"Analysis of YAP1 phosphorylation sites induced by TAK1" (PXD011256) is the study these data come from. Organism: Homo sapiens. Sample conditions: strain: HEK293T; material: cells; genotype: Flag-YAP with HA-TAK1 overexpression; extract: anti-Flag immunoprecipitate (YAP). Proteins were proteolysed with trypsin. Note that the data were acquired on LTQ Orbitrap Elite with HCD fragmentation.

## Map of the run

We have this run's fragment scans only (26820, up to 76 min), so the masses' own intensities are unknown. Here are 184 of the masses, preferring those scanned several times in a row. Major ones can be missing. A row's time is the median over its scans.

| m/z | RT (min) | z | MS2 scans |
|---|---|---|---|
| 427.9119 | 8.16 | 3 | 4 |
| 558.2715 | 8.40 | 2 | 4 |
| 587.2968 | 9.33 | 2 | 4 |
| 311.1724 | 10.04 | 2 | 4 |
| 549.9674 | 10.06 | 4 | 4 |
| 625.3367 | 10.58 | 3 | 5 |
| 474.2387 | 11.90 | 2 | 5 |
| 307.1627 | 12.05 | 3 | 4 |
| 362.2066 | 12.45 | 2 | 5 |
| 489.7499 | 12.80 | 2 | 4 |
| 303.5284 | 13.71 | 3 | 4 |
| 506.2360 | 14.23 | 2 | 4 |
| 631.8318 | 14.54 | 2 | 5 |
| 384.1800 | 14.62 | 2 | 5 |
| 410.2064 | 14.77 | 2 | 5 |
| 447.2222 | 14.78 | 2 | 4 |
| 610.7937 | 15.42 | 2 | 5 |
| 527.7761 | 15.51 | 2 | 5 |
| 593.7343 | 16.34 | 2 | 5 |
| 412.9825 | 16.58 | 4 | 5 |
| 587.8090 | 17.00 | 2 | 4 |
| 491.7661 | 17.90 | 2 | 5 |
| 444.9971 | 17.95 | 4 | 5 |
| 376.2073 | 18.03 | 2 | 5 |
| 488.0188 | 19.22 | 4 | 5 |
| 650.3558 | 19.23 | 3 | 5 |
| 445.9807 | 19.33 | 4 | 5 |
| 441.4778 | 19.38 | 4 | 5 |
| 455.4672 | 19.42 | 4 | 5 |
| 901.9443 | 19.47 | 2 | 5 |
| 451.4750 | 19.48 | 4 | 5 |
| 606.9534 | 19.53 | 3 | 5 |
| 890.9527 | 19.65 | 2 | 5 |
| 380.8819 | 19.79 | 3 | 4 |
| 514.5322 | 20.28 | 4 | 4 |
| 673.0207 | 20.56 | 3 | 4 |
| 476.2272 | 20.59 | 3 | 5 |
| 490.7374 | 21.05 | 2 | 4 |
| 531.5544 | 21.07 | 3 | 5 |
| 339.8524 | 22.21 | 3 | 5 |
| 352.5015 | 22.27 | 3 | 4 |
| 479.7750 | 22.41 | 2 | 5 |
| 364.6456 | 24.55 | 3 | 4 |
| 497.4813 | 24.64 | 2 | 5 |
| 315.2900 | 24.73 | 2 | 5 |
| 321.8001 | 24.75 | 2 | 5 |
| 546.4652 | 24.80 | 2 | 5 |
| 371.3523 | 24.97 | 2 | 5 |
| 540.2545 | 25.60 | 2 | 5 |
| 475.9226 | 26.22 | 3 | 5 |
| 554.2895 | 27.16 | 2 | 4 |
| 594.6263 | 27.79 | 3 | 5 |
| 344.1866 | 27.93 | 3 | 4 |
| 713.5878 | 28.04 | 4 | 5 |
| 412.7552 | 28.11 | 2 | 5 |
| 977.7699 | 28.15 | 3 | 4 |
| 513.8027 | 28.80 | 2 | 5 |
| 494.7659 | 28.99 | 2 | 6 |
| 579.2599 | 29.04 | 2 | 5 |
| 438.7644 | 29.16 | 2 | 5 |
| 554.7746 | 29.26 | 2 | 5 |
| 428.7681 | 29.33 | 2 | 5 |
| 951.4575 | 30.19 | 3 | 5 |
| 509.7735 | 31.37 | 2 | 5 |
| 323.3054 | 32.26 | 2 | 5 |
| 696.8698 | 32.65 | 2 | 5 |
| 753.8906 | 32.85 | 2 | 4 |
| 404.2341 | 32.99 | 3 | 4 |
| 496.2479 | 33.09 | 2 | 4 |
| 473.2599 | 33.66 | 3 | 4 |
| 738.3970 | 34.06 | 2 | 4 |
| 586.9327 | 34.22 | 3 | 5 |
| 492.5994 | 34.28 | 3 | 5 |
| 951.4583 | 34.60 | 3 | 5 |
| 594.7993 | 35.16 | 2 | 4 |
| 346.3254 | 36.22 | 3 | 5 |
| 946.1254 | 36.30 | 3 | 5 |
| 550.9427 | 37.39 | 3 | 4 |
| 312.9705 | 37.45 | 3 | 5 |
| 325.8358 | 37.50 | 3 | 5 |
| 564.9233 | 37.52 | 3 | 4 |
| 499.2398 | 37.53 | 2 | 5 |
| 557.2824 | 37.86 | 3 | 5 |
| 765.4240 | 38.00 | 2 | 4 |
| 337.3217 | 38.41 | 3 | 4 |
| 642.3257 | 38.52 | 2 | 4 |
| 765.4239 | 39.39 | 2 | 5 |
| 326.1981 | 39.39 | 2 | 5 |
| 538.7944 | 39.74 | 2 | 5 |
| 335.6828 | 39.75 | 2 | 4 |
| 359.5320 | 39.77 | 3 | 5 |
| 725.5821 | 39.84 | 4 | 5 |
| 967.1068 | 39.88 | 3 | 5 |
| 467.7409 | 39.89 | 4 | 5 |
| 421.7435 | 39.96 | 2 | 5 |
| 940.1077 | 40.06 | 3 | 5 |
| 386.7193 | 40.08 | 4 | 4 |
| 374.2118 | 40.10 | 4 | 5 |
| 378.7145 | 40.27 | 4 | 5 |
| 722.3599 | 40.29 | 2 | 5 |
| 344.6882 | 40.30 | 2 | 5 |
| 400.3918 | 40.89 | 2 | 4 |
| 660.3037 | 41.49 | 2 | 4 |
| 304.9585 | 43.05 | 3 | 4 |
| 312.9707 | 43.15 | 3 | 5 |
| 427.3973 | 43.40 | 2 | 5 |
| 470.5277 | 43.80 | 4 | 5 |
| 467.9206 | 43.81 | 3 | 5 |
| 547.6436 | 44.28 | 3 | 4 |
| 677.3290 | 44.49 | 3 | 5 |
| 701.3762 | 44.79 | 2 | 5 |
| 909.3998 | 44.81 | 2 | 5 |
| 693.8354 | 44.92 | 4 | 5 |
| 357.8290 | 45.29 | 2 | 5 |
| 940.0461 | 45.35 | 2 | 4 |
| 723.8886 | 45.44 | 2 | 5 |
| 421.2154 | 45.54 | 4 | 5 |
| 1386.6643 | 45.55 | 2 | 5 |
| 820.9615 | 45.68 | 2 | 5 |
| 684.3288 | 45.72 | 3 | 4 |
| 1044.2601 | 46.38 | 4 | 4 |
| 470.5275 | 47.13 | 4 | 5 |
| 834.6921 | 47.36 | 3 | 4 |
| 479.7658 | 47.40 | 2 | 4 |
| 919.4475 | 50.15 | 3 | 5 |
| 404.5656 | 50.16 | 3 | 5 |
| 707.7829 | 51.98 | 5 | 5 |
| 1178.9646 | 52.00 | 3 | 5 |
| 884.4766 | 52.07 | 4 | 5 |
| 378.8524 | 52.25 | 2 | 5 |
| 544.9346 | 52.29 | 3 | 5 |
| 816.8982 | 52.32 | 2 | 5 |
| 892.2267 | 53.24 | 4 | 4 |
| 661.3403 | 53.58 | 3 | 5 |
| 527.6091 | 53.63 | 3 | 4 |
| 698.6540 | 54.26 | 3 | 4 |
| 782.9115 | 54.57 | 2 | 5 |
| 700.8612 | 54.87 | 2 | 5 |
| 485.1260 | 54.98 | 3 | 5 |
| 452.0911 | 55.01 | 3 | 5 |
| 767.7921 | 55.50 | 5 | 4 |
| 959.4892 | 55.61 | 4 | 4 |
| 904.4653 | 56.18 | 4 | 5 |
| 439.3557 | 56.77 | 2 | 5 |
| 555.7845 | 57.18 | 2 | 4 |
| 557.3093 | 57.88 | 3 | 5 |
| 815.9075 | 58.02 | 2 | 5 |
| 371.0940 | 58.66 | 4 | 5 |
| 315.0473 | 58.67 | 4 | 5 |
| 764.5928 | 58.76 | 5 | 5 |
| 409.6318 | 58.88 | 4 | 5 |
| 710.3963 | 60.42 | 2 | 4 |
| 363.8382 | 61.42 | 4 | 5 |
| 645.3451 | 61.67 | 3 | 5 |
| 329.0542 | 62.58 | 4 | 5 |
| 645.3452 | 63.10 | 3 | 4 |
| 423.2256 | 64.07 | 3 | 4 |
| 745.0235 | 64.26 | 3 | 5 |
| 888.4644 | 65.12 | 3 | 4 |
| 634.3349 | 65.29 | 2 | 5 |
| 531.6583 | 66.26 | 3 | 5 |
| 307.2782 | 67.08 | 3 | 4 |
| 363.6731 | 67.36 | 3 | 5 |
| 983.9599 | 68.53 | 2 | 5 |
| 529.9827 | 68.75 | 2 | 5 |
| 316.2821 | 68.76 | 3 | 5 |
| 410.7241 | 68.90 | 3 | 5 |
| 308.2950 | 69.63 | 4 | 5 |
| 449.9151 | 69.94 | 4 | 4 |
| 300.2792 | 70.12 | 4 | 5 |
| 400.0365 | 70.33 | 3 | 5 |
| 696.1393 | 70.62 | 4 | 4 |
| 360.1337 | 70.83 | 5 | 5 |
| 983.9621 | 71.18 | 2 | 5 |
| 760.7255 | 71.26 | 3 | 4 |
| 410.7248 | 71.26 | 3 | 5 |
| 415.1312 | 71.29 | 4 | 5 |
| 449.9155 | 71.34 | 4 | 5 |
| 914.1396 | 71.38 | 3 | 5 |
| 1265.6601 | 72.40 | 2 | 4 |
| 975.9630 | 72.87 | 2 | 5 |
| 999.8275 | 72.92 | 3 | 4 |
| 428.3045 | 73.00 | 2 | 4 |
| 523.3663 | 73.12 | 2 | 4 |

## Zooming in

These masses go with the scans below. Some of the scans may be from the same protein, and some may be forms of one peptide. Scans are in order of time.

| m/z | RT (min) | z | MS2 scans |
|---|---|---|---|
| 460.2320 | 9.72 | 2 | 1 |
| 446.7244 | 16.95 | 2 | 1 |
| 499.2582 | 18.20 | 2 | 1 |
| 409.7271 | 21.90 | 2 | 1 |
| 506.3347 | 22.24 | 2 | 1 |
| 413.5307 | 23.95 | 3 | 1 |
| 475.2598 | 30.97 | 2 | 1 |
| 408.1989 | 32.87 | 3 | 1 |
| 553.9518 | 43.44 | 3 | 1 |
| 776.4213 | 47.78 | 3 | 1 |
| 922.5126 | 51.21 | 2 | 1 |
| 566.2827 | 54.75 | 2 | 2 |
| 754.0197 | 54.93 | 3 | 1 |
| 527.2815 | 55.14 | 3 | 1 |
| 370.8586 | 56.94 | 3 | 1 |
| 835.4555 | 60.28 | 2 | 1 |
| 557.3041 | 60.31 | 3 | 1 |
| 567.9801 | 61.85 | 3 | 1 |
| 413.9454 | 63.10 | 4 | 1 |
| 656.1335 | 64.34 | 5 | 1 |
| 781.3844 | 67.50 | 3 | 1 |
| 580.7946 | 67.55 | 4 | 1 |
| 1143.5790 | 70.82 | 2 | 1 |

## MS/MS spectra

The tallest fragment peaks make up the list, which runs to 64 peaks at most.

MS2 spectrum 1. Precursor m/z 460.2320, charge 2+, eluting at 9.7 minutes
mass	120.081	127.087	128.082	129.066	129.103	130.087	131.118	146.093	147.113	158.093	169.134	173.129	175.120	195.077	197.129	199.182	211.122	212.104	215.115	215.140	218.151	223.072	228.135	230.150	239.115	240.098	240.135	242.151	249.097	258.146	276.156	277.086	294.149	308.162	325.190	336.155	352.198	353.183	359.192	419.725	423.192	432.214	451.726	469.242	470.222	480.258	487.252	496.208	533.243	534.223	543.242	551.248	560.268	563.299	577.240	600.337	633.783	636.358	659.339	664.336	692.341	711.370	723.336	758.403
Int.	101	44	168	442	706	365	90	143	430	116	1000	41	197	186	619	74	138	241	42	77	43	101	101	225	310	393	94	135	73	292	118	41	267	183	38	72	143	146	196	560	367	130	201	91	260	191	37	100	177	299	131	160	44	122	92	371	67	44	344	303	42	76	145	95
Fragment matches:
147.113  y1 +K
294.149  y2 +M(ox)
496.208  y4 +SD
723.336  y6 +VQ
197.129  b2 +PV
129.103  y1-H2O
130.087  y1-NH3
230.150  y2-CH4SO
240.098  y4-NH3^2
560.268  y5-CH4SO
659.339  y6-CH4SO
758.403  y7-CH4SO
169.134  a2
Shortlist:
- PVVQSDM(ox)K [98%]
Protein: Heat shock 70 kDa protein 1A (HSPA1A, P0DMV8)

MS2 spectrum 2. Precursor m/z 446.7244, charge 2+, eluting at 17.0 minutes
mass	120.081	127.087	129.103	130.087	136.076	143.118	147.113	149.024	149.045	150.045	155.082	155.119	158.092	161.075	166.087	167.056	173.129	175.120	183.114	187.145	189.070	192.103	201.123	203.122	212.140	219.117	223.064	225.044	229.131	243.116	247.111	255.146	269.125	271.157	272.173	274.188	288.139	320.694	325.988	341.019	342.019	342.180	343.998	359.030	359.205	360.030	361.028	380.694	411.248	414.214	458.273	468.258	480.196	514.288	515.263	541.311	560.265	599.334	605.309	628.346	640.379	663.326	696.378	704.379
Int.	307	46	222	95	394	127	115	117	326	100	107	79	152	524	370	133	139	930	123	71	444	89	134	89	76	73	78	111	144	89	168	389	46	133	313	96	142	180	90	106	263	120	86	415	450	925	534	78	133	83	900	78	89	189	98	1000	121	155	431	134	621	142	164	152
Fragment matches:
175.120  y1 +R
272.173  y2 +P
359.205  y3 +S
458.273  y4 +V
605.309  y5 +M(ox)
704.379  y6 +V
189.070  b2 +GM
288.139  b3 +V
158.092  y1-NH3
255.146  y2-NH3
342.180  y3-NH3
541.311  y5-CH4SO
640.379  y6-CH4SO
161.075  a2
Shortlist:
- GMVM(ox)VSPR [99%]
Protein: GTP-binding protein 1 (GTPBP1, O00178)

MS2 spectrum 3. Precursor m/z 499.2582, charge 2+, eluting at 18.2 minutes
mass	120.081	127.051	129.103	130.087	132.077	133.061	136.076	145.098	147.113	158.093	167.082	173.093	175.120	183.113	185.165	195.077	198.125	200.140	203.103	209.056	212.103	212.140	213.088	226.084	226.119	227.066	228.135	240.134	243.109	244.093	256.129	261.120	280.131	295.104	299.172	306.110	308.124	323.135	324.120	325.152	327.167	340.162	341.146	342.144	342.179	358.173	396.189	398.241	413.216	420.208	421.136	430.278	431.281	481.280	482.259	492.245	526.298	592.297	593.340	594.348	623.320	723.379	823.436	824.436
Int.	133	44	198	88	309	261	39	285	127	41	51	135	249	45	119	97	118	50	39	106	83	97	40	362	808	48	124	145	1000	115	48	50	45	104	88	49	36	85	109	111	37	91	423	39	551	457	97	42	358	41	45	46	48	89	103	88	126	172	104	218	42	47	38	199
Fragment matches:
133.061  y1 +N
261.120  y2 +Q
358.173  y3 +P
243.109  b2 +NQ
342.179  b3 +V
413.216  b4 +A
526.298  b5 +L
244.093  y2-NH3
340.162  y3-H2O
341.146  y3-NH3
226.084  b2-NH3
325.152  b3-NH3
396.189  b4-NH3
623.320  b6-NH3
198.125  internal-PQ-CO
200.140  internal-QV-CO
212.103  internal-NP
226.119  internal-PQ
228.135  internal-QV
299.172  internal-QVA
398.241  internal-VALN
Shortlist:
- NQVALNPQN [99%]
Protein: Heat shock 70 kDa protein 1A (HSPA1A, P0DMV8)

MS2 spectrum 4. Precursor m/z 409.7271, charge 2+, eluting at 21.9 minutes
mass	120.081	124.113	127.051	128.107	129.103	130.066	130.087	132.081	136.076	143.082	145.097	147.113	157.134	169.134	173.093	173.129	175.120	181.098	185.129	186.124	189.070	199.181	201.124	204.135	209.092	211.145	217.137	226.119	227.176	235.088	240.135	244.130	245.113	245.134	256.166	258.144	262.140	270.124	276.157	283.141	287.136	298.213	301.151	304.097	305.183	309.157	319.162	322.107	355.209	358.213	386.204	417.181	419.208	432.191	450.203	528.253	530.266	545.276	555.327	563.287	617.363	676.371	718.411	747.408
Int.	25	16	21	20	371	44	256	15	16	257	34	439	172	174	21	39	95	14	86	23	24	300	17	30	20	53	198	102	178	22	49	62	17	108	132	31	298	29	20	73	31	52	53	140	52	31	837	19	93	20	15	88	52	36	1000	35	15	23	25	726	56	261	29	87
Fragment matches:
147.113  y1 +K
262.140  y2 +D
319.162  y3 +G
450.203  y4 +M
563.287  y5 +L
676.371  y6 +I
747.408  y7 +A
143.082  b2 +AA
256.166  b3 +I
129.103  y1-H2O
130.087  y1-NH3
244.130  y2-H2O
245.113  y2-NH3
301.151  y3-H2O
432.191  y4-H2O
545.276  y5-H2O
157.134  internal-AI-CO
185.129  internal-AI
189.070  internal-MG
199.181  internal-IL-CO
217.137  internal-LM-CO
227.176  internal-IL
245.134  internal-LM
298.213  internal-AIL
304.097  internal-MGD
417.181  internal-LMGD
Shortlist:
- AAILMGDK [99%]
Protein: Heat shock 70 kDa protein 1A (HSPA1A, P0DMV8) (or a close relative)

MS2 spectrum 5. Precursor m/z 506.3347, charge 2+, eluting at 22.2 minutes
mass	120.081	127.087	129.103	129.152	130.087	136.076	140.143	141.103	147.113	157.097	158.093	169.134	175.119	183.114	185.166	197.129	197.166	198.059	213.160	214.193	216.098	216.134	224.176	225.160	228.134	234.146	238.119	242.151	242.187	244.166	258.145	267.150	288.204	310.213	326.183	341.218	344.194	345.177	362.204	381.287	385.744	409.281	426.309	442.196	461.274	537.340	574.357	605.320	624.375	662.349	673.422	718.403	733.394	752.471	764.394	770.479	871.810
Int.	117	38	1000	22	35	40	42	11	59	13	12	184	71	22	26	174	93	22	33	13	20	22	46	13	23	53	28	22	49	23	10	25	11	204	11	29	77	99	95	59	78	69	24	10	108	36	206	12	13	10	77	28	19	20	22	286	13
Fragment matches:
147.113  y1 +K
234.146  y2 +S
362.204  y3 +Q
461.274  y4 +V
574.357  y5 +L
673.422  y6 +V
770.479  y7 +P
385.744  y7^2
242.187  b2 +KI
129.103  y1-H2O
130.087  y1-NH3
216.134  y2-H2O
344.194  y3-H2O
345.177  y3-NH3
752.471  y7-H2O
224.176  b2-H2O
225.160  b2-NH3
214.193  a2
310.213  internal-IPV
341.218  internal-LVQ
409.281  internal-PVLV
537.340  internal-PVLVQ
624.375  internal-PVLVQS
Shortlist:
- KIPVLVQSK [99%]
Protein: GTP-binding protein 1 (GTPBP1, O00178)

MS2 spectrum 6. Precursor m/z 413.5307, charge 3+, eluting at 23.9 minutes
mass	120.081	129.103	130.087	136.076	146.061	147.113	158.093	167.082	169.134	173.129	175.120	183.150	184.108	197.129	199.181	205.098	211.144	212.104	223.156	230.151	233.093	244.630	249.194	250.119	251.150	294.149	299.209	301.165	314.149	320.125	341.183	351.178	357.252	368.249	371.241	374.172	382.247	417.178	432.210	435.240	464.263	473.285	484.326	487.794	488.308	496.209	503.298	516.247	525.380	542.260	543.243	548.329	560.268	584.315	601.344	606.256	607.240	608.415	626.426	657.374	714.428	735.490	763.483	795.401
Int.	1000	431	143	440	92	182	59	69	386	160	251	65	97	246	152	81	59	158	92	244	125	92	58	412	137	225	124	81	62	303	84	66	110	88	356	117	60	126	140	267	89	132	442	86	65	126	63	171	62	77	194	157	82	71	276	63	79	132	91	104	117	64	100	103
Compared with scan 1, this peptide measures about 319.12 Da heavier. Recurring here: scan 1's y1, y2 and y4. Shifted by that mass: scan 1's b2 to 516.247 (b5 here).
Fragment matches:
147.113  y1 +K
294.149  y2 +M(ox)
496.209  y4 +SD
205.098  b2 +FG
320.125  b3 +D
417.178  b4 +P
516.247  b5 +V
129.103  y1-H2O
130.087  y1-NH3
230.151  y2-CH4SO
432.210  y4-CH4SO
560.268  y5-CH4SO
606.256  y5-H2O
607.240  y5-NH3
120.081  imm. F
Shortlist:
- FGDPVVQSDM(ox)K [99%]
Protein: Heat shock 70 kDa protein 1A (HSPA1A, P0DMV8)

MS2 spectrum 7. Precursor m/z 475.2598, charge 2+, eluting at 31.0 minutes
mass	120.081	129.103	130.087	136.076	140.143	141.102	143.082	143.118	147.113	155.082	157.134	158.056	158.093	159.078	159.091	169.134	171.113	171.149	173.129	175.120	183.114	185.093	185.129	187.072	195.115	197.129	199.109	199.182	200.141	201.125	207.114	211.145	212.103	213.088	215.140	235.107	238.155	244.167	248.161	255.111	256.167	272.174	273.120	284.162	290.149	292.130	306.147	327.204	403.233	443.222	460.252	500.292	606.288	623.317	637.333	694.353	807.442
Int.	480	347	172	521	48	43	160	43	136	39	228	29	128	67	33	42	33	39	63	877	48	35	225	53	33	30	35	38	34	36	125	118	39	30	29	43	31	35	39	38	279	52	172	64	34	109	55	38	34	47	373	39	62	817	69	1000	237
Fragment matches:
175.120  y1 +R
290.149  y2 +D
403.233  y3 +L
460.252  y4 +G
623.317  y5 +Y
694.353  y6 +A
807.442  y7 +I
143.082  b2 +AA
256.167  b3 +I
327.204  b4 +A
158.093  y1-NH3
273.120  y2-NH3
443.222  y4-NH3
606.288  y5-NH3
238.155  b3-H2O
143.118  internal-GL-CO
157.134  internal-AI-CO
171.113  internal-GL
185.129  internal-AI
207.114  internal-AY-CO
235.107  internal-AY
292.130  internal-AYG
136.076  imm. Y
Shortlist:
- AAIAYGLDR [99%]
Protein: Heat shock 70 kDa protein 1A (HSPA1A, P0DMV8) (or a close relative)

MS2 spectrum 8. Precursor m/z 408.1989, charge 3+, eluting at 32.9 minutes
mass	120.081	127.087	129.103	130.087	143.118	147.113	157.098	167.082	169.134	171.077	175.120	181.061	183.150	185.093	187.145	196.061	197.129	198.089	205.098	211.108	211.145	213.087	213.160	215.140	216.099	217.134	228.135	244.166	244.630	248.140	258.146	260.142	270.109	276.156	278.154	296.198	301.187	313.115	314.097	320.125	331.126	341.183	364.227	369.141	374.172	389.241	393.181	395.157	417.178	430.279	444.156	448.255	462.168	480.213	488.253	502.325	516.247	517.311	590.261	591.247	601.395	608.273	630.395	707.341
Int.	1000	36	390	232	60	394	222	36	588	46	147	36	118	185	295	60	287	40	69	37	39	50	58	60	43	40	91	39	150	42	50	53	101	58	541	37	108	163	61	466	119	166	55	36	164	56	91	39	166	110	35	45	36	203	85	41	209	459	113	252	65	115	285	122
Relative to scan 6, this peptide measures about 16.00 Da lighter. Recurring here: scan 6's b2, b3, b4, b5 and y1. Shifted by that mass: that scan's y2 to 278.154, y4 to 480.213.
Fragment matches:
147.113  y1 +K
278.154  y2 +M
393.181  y3 +D
480.213  y4 +S
608.273  y5 +Q
707.341  y6 +V
205.098  b2 +FG
320.125  b3 +D
417.178  b4 +P
516.247  b5 +V
129.103  y1-H2O
130.087  y1-NH3
260.142  y2-H2O
590.261  y5-H2O
591.247  y5-NH3
488.253  a5
169.134  internal-PV-CO
185.093  internal-DP-CO
197.129  internal-PV
198.089  internal-QS-H2O
213.087  internal-DP
216.099  internal-QS
228.135  internal-VQ
270.109  internal-GDP
296.198  internal-PVV
313.115  internal-QSD-H2O
331.126  internal-QSD
462.168  internal-QSDM
120.081  imm. F
Shortlist:
- FGDPVVQSDMK [99%]
Protein: Heat shock 70 kDa protein 1A (HSPA1A, P0DMV8)

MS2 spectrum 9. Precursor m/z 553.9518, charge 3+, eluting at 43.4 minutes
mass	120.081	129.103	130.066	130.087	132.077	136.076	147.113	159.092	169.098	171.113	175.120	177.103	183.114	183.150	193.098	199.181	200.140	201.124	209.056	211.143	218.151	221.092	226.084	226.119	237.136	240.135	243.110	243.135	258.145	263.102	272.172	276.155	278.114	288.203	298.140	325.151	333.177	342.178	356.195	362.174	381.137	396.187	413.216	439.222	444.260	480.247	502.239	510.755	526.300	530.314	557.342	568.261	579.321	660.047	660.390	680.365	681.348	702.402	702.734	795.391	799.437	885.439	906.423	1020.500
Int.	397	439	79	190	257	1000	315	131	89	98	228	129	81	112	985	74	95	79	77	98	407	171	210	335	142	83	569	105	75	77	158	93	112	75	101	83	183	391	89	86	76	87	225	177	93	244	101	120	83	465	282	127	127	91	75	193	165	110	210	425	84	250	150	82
Relative to scan 3, this peptide measures about 662.33 Da heavier. The peaks in common include that scan's b2, b3, b4 and b5. Moved by the same mass: that scan's y1 to 795.391 (y7 here), y3 to 1020.500 (y9 here).
Fragment matches:
147.113  y1 +K
218.151  y2 +A
333.177  y3 +D
480.247  y4 +F
579.321  y5 +V
680.365  y6 +T
795.391  y7 +N(deam)
1020.500  y9 +PQ
510.755  y9^2
243.110  b2 +NQ
342.178  b3 +V
413.216  b4 +A
526.300  b5 +L
129.103  y1-H2O
130.087  y1-NH3
200.140  y2-H2O
201.124  y2-NH3
906.423  y8-NH3
502.239  y9-NH3^2
226.084  b2-NH3
325.151  b3-NH3
396.187  b4-NH3
362.174  internal-VFD
120.081  imm. F
Shortlist:
- NQVALNPQN(deam)TVFDAK [95%]
Protein: Heat shock 70 kDa protein 1A (HSPA1A, P0DMV8)

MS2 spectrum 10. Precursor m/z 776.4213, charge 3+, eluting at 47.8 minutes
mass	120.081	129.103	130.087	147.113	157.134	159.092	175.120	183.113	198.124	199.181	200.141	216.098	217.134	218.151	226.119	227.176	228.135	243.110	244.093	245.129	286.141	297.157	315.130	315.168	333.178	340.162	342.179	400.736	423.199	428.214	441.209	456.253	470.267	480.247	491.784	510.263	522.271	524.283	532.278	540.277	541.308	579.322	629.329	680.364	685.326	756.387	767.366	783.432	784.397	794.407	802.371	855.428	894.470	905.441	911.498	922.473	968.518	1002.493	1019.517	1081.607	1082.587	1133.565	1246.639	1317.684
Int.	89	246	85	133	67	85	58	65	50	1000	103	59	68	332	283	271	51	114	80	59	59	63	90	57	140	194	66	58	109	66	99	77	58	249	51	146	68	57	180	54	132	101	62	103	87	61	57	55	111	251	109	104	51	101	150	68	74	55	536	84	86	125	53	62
Relative to scan 9, this peptide measures about 667.41 Da heavier. Shared peaks include scan 9's y1, y2, y3, y4, y5 and y6.
Fragment matches:
147.113  y1 +K
218.151  y2 +A
333.178  y3 +D
480.247  y4 +F
579.322  y5 +V
680.364  y6 +T
794.407  y7 +N
922.473  y8 +Q
1019.517  y9 +P
510.263  y9^2
1133.565  y10 +N
1246.639  y11 +L
1317.684  y12 +A
227.176  b2 +LI
470.267  b5 +GDA
783.432  b8 +AKN
911.498  b9 +Q
456.253  b9^2
1081.607  b11 +VA
129.103  y1-H2O
130.087  y1-NH3
200.141  y2-H2O
315.168  y3-H2O
905.441  y8-NH3
1002.493  y9-NH3
894.470  b9-NH3
199.181  a2
198.124  internal-PQ-CO
216.098  internal-NT
226.119  internal-PQ
228.135  internal-QV
243.110  internal-NQ
244.093  internal-GDA
286.141  internal-IGD
315.130  internal-GDAA
340.162  internal-NPQ
342.179  internal-NQV
441.209  internal-PQNT
540.277  internal-PQNTV
120.081  imm. F
Shortlist:
- LIGDAAKNQVALNPQNTVFDAK [99%]
Protein: Heat shock 70 kDa protein 1A (HSPA1A, P0DMV8)

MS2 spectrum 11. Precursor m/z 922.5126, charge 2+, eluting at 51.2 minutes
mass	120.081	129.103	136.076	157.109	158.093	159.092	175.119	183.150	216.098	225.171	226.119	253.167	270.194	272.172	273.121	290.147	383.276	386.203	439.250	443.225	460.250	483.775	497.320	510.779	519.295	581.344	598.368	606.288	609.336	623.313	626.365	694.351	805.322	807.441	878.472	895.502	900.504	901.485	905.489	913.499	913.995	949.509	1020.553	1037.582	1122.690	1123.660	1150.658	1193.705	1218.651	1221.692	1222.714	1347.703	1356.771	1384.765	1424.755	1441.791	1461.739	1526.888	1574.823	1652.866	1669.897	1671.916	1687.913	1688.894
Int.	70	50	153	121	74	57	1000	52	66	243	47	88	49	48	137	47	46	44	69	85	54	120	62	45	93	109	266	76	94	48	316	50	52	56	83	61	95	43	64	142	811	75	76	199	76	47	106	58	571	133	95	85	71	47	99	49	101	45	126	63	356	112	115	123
Compared with scan 7, the neutral mass is about 894.51 Da heavier. Shared peaks include scan 7's y1, y2, y4, y5, y6 and y7. Moved by the same mass: scan 7's b2 to 1037.582 (b10 here), b3 to 1150.658 (b11 here), b4 to 1221.692 (b12 here).
Fragment matches:
175.119  y1 +R
290.147  y2 +D
460.250  y4 +GL
623.313  y5 +Y
694.351  y6 +A
807.441  y7 +I
878.472  y8 +A
949.509  y9 +A
1020.553  y10 +A
510.779  y10^2
1218.651  y12 +PT
1347.703  y13 +E
1461.739  y14 +N
1574.823  y15 +I
1687.913  y16 +I
270.194  b2 +RI
383.276  b3 +I
497.320  b4 +N
626.365  b5 +E
895.502  b8 +PTA
483.775  b9^2 +A
1037.582  b10 +A
519.295  b10^2
1150.658  b11 +I
1221.692  b12 +A
1384.765  b13 +Y
1441.791  b14 +G
1669.897  b16 +LD
157.109  y1-H2O
158.093  y1-NH3
273.121  y2-NH3
386.203  y3-NH3
443.225  y4-NH3
606.288  y5-NH3
253.167  b2-NH3
609.336  b5-NH3
439.250  b8-H2O^2
1424.755  b14-NH3
1652.866  b16-NH3
598.368  a5
1193.705  a12
1356.771  a13
913.499  precursor-H2O^2
913.995  precursor-NH3^2
136.076  imm. Y
Shortlist:
- RIINEPTAAAIAYGLDR [99%]
Protein: Heat shock 70 kDa protein 1A (HSPA1A, P0DMV8) (or a close relative)

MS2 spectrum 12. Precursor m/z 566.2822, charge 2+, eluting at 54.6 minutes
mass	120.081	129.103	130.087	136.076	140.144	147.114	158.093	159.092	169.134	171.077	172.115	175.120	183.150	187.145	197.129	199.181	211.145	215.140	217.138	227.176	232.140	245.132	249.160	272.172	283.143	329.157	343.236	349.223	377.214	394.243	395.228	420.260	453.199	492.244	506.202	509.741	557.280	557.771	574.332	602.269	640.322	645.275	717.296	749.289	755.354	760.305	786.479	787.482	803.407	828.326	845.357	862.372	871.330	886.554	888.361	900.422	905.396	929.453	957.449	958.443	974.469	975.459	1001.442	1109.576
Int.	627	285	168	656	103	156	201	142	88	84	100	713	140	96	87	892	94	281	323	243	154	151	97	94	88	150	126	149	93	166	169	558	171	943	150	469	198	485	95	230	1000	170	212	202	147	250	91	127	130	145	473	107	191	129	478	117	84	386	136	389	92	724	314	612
Fragment matches: nothing assigned
Shortlist: not identified

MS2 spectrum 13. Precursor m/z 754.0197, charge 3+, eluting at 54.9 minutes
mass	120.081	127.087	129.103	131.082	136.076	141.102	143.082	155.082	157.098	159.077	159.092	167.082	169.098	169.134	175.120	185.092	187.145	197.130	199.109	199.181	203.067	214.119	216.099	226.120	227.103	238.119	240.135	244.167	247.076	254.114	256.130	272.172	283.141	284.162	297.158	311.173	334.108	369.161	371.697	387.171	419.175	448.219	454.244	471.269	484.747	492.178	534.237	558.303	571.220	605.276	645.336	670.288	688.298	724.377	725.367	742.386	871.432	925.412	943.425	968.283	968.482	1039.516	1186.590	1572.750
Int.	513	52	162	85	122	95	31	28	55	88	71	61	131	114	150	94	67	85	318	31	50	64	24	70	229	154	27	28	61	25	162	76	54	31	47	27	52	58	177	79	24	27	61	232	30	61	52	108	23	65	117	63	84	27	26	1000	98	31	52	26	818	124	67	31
Fragment matches:
175.120  y1 +R
471.269  y5
558.303  y6 +S
645.336  y7 +S
742.386  y8 +P
371.697  y8^2
871.432  y9 +E
968.482  y10 +P
484.747  y10^2
1039.516  y11 +A
1186.590  y12 +F
1572.750  y16
159.077  b2 +SA
492.178  b5 +MDS
688.298  b7 +PV
943.425  b10 +PAS
454.244  y5-NH3
724.377  y8-H2O
725.367  y8-NH3
571.220  b6-H2O
670.288  b7-H2O
925.412  b10-H2O
131.082  a2
127.087  internal-PG-CO
141.102  internal-PA-CO
143.082  internal-AA
155.082  internal-PG
157.098  internal-SP-CO
167.082  internal-SP-H2O
169.098  internal-PA
169.134  internal-PV-CO
185.092  internal-SP
197.130  internal-PV
199.109  internal-PE-CO
203.067  internal-DS
226.120  internal-PGA
227.103  internal-PE
238.119  internal-PAS-H2O
247.076  internal-MD
256.130  internal-PAS
284.162  internal-SPV
297.158  internal-PGAA
334.108  internal-MDS
387.171  internal-PASM
534.237  internal-PASMF
605.276  internal-PASMFA
120.081  imm. F
Shortlist:
- SAMDSPVPASMFAPEPSSPGAAR [99%]
Protein: GTP-binding protein 1 (GTPBP1, O00178)

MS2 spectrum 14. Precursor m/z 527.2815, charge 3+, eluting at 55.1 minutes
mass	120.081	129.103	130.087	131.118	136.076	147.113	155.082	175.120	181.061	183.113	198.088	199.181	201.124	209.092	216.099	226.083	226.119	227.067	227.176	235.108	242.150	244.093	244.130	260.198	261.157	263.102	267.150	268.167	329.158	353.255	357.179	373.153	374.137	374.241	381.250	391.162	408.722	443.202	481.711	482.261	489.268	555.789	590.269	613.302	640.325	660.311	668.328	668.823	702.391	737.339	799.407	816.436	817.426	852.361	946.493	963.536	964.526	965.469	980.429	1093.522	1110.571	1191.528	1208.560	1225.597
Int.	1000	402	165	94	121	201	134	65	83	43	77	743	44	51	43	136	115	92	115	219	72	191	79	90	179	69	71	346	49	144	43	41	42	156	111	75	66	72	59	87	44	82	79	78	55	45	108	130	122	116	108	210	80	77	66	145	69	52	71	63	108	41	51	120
Fragment matches:
147.113  y1 +K
261.157  y2 +N
374.241  y3 +L
489.268  y4 +D
702.391  y6 +GR
816.436  y7 +N
408.722  y7^2
1110.571  y9 +FF
555.789  y9^2
1225.597  y10 +D
613.302  y10^2
227.176  b2 +LL
129.103  y1-H2O
130.087  y1-NH3
244.130  y2-NH3
799.407  y7-NH3
668.328  y11-H2O^2
668.823  y11-NH3^2
199.181  a2
216.099  internal-QD-CO
235.108  internal-DF-CO
242.150  internal-LQ
244.093  internal-QD
263.102  internal-DF
329.158  internal-GRD
357.179  internal-LQD
391.162  internal-QDF
443.202  internal-NGRD
120.081  imm. F
Shortlist:
- LLQDFFNGRDLNK [99%]
Protein: Heat shock 70 kDa protein 1A (HSPA1A, P0DMV8)

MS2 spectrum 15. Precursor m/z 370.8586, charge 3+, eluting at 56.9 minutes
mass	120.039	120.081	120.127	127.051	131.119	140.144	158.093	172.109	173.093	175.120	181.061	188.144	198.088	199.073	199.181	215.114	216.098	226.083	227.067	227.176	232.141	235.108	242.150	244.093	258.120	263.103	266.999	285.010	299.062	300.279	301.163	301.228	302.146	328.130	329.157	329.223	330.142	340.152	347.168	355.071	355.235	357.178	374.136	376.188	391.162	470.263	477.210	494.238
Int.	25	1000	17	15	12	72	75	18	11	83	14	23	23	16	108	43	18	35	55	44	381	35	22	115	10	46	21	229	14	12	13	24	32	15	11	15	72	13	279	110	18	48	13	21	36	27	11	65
Fragment matches:
175.120  y1 +R
232.141  y2 +G
347.168  y3 +N(deam)
494.238  y4 +F
227.176  b2 +LL
355.235  b3 +Q
470.263  b4 +D
158.093  y1-NH3
215.114  y2-NH3
329.157  y3-H2O
330.142  y3-NH3
477.210  y4-NH3
199.181  a2
216.098  internal-QD-CO
235.108  internal-DF-CO
242.150  internal-LQ
244.093  internal-QD
263.103  internal-DF
357.178  internal-LQD
391.162  internal-QDF
120.081  imm. F
Shortlist:
- LLQDFFN(deam)GR [99%]
Protein: Heat shock 70 kDa protein 1A (HSPA1A, P0DMV8)

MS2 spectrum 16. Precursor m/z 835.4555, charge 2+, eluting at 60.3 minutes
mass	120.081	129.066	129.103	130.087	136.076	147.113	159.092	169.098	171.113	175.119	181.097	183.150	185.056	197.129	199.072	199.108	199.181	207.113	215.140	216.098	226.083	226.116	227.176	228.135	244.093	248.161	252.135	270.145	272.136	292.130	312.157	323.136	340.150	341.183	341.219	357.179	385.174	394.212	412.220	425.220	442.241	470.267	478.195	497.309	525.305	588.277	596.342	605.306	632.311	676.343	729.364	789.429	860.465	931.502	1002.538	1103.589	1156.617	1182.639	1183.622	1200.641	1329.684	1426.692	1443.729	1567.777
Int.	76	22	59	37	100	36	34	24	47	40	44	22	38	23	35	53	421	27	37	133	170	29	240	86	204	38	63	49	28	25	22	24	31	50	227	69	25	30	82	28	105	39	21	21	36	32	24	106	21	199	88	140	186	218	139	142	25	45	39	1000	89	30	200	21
Fragment matches:
175.119  y1 +R
272.136  y2 +D(-h2o)
442.241  y4 +GL
605.306  y5 +Y
676.343  y6 +A
789.429  y7 +I
860.465  y8 +A
931.502  y9 +A
1002.538  y10 +A
1103.589  y11 +T
1200.641  y12 +P
1329.684  y13 +E
1443.729  y14 +N
227.176  b2 +II
341.219  b3 +N
470.267  b4 +E
425.220  y4-NH3
588.277  y5-NH3
1182.639  y12-H2O
1183.622  y12-NH3
1426.692  y14-NH3
199.181  a2
171.113  internal-GL
181.097  internal-PT-H2O
199.108  internal-PT
216.098  internal-NE-CO
226.083  internal-NE-H2O
228.135  internal-IN
244.093  internal-NE
252.135  internal-PTA-H2O
270.145  internal-PTA
292.130  internal-AYG
341.183  internal-PTAA
357.179  internal-INE
412.220  internal-PTAAA
525.305  internal-PTAAAI
136.076  imm. Y
Shortlist:
- IINEPTAAAIAYGLD(-h2o)R [90%]
Protein: Heat shock 70 kDa protein 1A (HSPA1A, P0DMV8) (or a close relative)

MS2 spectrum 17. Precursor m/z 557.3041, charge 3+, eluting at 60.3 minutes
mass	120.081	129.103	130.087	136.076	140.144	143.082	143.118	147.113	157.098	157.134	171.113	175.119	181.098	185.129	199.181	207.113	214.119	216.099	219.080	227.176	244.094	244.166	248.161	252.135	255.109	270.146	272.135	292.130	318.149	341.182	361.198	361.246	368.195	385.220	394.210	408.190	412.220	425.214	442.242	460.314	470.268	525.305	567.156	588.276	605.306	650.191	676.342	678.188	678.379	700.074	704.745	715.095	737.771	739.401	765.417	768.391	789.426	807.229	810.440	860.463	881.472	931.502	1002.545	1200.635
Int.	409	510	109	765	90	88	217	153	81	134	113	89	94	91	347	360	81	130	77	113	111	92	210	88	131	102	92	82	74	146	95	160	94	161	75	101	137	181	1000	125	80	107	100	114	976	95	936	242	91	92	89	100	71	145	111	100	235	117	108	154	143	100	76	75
The same neutral mass as scan 16, in a different charge state and at about the same time. The peaks in common include scan 16's y4, y5, y6, y7, y8, y9, y10 and y12.
Fragment matches:
175.119  y1 +R
272.135  y2 +D(-h2o)
385.220  y3 +L
442.242  y4 +G
605.306  y5 +Y
676.342  y6 +A
789.426  y7 +I
860.463  y8 +A
931.502  y9 +A
1002.545  y10 +A
1200.635  y12 +PT
227.176  b2 +II
470.268  b4 +NE
739.401  b7 +PTA
810.440  b8 +A
881.472  b9 +A
255.109  y2-NH3
368.195  y3-NH3
425.214  y4-NH3
588.276  y5-NH3
199.181  a2
143.082  internal-AA
143.118  internal-GL-CO
157.134  internal-AI-CO
171.113  internal-GL
185.129  internal-AI
214.119  internal-AAA
216.099  internal-NE-CO
244.094  internal-NE
252.135  internal-PTA-H2O
270.146  internal-PTA
292.130  internal-AYG
341.182  internal-PTAA
412.220  internal-PTAAA
525.305  internal-PTAAAI
136.076  imm. Y
Shortlist:
- IINEPTAAAIAYGLD(-h2o)R [90%]
Protein: Heat shock 70 kDa protein 1A (HSPA1A, P0DMV8) (or a close relative)

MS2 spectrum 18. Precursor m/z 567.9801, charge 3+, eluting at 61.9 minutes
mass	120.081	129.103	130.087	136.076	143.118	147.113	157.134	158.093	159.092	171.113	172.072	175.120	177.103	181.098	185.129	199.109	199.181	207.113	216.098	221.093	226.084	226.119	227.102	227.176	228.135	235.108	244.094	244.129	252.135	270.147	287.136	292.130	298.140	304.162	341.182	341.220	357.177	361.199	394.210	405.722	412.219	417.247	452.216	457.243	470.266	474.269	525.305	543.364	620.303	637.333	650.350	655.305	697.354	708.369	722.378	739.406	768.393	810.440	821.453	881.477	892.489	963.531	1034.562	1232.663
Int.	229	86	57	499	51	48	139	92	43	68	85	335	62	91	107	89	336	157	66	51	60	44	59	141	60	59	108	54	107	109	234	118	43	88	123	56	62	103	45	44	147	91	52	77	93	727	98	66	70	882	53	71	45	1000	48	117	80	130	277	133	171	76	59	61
Fragment matches: nothing assigned
Shortlist: not identified

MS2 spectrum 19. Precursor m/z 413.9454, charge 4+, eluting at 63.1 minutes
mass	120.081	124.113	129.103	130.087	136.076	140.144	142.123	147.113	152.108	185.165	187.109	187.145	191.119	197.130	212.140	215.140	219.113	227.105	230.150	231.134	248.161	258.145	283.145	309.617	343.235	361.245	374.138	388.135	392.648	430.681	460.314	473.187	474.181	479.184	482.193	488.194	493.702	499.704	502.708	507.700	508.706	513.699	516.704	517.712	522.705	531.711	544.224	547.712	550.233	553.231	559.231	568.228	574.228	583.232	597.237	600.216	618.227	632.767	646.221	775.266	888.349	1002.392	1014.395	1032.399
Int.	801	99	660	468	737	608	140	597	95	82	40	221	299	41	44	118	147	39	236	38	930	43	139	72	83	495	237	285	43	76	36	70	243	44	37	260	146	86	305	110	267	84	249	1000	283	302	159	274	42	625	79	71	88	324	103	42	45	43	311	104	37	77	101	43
Fragment matches:
147.113  y1 +K
248.161  y2 +T
361.245  y3 +L
460.314  y4 +V
219.113  b2 +AF
646.221  b5 +YPE(ca)
775.266  b6 +E
888.349  b7 +I
129.103  y1-H2O
130.087  y1-NH3
230.150  y2-H2O
231.134  y2-NH3
343.235  y3-H2O
191.119  a2
618.227  a5
120.081  imm. F
136.076  imm. Y
Shortlist:
- AFYPEEISSMVLTK and a calcium ion in place of two protons (+37.947 Da), position not fixed by the fragments [90%]
Protein: Heat shock 70 kDa protein 1A (HSPA1A, P0DMV8) (or a close relative)

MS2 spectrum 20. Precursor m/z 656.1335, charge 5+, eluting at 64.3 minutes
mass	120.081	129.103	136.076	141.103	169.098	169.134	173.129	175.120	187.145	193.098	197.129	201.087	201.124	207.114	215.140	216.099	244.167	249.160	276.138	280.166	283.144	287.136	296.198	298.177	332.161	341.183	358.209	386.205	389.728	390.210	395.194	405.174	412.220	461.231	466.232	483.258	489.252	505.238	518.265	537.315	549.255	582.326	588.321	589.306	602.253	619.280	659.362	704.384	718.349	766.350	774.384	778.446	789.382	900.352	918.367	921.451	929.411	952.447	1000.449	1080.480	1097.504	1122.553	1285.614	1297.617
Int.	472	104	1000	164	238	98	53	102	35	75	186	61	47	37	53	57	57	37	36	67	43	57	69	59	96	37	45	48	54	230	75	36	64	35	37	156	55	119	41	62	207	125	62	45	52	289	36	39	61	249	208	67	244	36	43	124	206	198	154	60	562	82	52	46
Fragment matches:
175.120  y1 +R
390.210  y3 +SQ
505.238  y4 +D
619.280  y5 +N
766.350  y6 +F
929.411  y7 +Y
1000.449  y8 +A
1097.504  y9 +P
549.255  y9^2
1297.617  y11 +TV
276.138  b2 +M(ox)K
518.265  b4 +EI
589.306  b5 +A
718.349  b6 +E
789.382  b7 +A
395.194  b7^2
952.447  b8 +Y
1122.553  b10 +LG
1285.614  b11 +Y
602.253  y5-NH3
1080.480  y9-NH3
341.183  b3-CH4SO
141.103  internal-PA-CO
169.098  internal-PA
169.134  internal-PV-CO
173.129  internal-VT-CO
187.145  internal-IT-CO
197.129  internal-PV
201.087  internal-AE
201.124  internal-VT
215.140  internal-IT
216.099  internal-TN
280.166  internal-PVT-H2O
287.136  internal-TNA
298.177  internal-PVT
332.161  internal-PAY
386.205  internal-VTNA
412.220  internal-PVTN
483.258  internal-PVTNA
582.326  internal-PVTNAV
120.081  imm. F
136.076  imm. Y
Shortlist:
- M(ox)KEIAEAYLGYPVTNAVITVPAYFNDSQR [99%]
Protein: Heat shock 70 kDa protein 1A (HSPA1A, P0DMV8)

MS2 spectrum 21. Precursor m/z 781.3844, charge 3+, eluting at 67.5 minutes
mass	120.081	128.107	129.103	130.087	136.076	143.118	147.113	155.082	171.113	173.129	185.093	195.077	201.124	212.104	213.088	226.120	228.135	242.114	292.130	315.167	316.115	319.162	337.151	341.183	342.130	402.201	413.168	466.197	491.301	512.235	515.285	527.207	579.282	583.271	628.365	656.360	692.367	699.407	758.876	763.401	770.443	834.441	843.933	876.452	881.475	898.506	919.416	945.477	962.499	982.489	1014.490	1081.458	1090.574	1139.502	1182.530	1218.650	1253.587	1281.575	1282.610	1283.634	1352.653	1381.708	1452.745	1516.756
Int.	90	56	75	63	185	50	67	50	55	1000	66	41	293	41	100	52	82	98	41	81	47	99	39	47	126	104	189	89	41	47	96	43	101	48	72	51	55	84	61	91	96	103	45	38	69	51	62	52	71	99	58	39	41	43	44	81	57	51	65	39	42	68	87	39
Fragment matches: nothing assigned
Shortlist: unknown

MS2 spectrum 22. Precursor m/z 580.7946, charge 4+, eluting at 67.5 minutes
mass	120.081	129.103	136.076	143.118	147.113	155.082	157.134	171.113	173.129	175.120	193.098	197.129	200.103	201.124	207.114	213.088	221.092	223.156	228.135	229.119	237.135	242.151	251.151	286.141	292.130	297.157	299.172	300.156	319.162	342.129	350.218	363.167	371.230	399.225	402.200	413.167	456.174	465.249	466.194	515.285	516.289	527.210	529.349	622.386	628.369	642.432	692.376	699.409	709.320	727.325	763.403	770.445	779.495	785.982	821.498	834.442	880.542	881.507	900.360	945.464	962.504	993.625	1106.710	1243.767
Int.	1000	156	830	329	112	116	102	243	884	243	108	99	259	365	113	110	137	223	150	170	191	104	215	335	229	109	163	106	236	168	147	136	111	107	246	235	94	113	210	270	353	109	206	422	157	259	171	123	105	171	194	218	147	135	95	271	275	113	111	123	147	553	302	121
Fragment matches:
147.113  y1 +K
319.162  y3 +GD
466.194  y4 +M(ox)
692.376  y6 +IL
763.403  y7 +A
834.442  y8 +A
962.504  y9 +Q
201.124  b2 +SI
727.325  b7
129.103  y1-H2O
402.200  y4-CH4SO
515.285  y5-CH4SO
628.369  y6-CH4SO
699.409  y7-CH4SO
770.445  y8-CH4SO
945.464  y9-NH3
297.157  b3-H2O
709.320  b7-H2O
173.129  a2
200.103  internal-GAA
242.151  internal-AVA
292.130  internal-AYG
299.172  internal-AVQ
300.156  internal-EAV
342.129  internal-PDE
363.167  internal-AYGA
413.167  internal-PDEA
456.174  internal-NPDE
136.076  imm. Y
Shortlist:
- SINPDEAVAYGAAVQAAILM(ox)GDK [90%]
Protein: Heat shock 70 kDa protein 1A (HSPA1A, P0DMV8) (or a close relative)

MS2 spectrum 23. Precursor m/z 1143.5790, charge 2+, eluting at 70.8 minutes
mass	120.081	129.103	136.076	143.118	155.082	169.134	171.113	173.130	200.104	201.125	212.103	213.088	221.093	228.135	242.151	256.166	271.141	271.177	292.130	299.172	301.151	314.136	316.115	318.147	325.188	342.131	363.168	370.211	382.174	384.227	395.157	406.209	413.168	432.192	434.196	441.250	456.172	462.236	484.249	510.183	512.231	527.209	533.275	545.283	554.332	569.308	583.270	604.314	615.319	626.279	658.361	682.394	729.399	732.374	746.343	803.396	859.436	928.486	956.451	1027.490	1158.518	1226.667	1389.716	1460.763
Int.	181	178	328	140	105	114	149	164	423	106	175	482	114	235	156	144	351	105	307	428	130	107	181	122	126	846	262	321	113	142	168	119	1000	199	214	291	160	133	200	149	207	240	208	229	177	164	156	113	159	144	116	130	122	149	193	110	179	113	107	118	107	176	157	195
Fragment matches:
301.151  y3 +GD(-h2o)K
432.192  y4 +M
545.283  y5 +L
658.361  y6 +I
729.399  y7 +A
928.486  y9 +QA
1226.667  y13
1389.716  y14 +Y
1460.763  y15 +A
201.125  b2 +SI
129.103  y1-H2O
173.130  a2
136.076  imm. Y
Shortlist:
- SINPDEAVAYGAAVQAAILMGD(-h2o)K [30%]
Protein: Heat shock 70 kDa protein 1A (HSPA1A, P0DMV8) (or a close relative), if the peptide is right

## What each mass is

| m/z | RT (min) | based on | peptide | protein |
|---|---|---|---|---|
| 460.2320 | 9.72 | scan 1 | PVVQSDM(ox)K | HSPA1A |
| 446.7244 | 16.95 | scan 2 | GMVM(ox)VSPR | GTPBP1 |
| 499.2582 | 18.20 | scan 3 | NQVALNPQN | HSPA1A |
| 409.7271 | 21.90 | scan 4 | AAILMGDK | HSPA1A (or a close relative) |
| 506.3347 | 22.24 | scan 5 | KIPVLVQSK | GTPBP1 |
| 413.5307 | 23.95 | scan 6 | FGDPVVQSDM(ox)K | HSPA1A |
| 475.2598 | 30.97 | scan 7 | AAIAYGLDR | HSPA1A (or a close relative) |
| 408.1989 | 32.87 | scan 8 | FGDPVVQSDMK | HSPA1A |
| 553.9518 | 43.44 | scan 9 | NQVALNPQN(deam)TVFDAK | HSPA1A |
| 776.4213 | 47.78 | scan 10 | LIGDAAKNQVALNPQNTVFDAK | HSPA1A |
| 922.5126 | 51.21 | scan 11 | RIINEPTAAAIAYGLDR | HSPA1A (or a close relative) |
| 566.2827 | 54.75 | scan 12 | no label | - |
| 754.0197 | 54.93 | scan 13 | SAMDSPVPASMFAPEPSSPGAAR | GTPBP1 |
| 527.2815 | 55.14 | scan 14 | LLQDFFNGRDLNK | HSPA1A |
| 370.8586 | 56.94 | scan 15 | LLQDFFN(deam)GR | HSPA1A |
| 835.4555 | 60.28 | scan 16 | IINEPTAAAIAYGLD(-h2o)R | HSPA1A (or a close relative) |
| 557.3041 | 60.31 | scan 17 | IINEPTAAAIAYGLD(-h2o)R | HSPA1A (or a close relative) |
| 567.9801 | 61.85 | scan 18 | no label | - |
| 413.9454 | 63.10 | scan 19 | AFYPEEISSMVLTK + a calcium ion in place of two protons (+37.947 Da) (site open) | HSPA1A (or a close relative) |
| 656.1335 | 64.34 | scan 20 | M(ox)KEIAEAYLGYPVTNAVITVPAYFNDSQR | HSPA1A |
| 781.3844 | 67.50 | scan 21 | no label | - |
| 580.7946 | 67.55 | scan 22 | SINPDEAVAYGAAVQAAILM(ox)GDK | HSPA1A (or a close relative) |
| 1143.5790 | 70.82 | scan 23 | SINPDEAVAYGAAVQAAILMGD(-h2o)K (only a guess) | HSPA1A (or a close relative), if the peptide is right |

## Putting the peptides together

- Scans 1, 3, 4, 6, 7, 8, 9, 10, 11, 14, 15, 16, 17, 19, 20 and 22: 14 peptides of Heat shock 70 kDa protein 1A (HSPA1A, P0DMV8). These scans cover residues 50-71, 78-88, 113-155, 171-187 and 349-384 of its 641 residues. 6 of the peptides could also come from a close relative. Scan 23 may belong here too.
- Scans 2, 5 and 13: 3 peptides of GTP-binding protein 1 (GTPBP1, O00178). These scans cover residues 8-30, 336-344 and 476-483 of its 669 residues.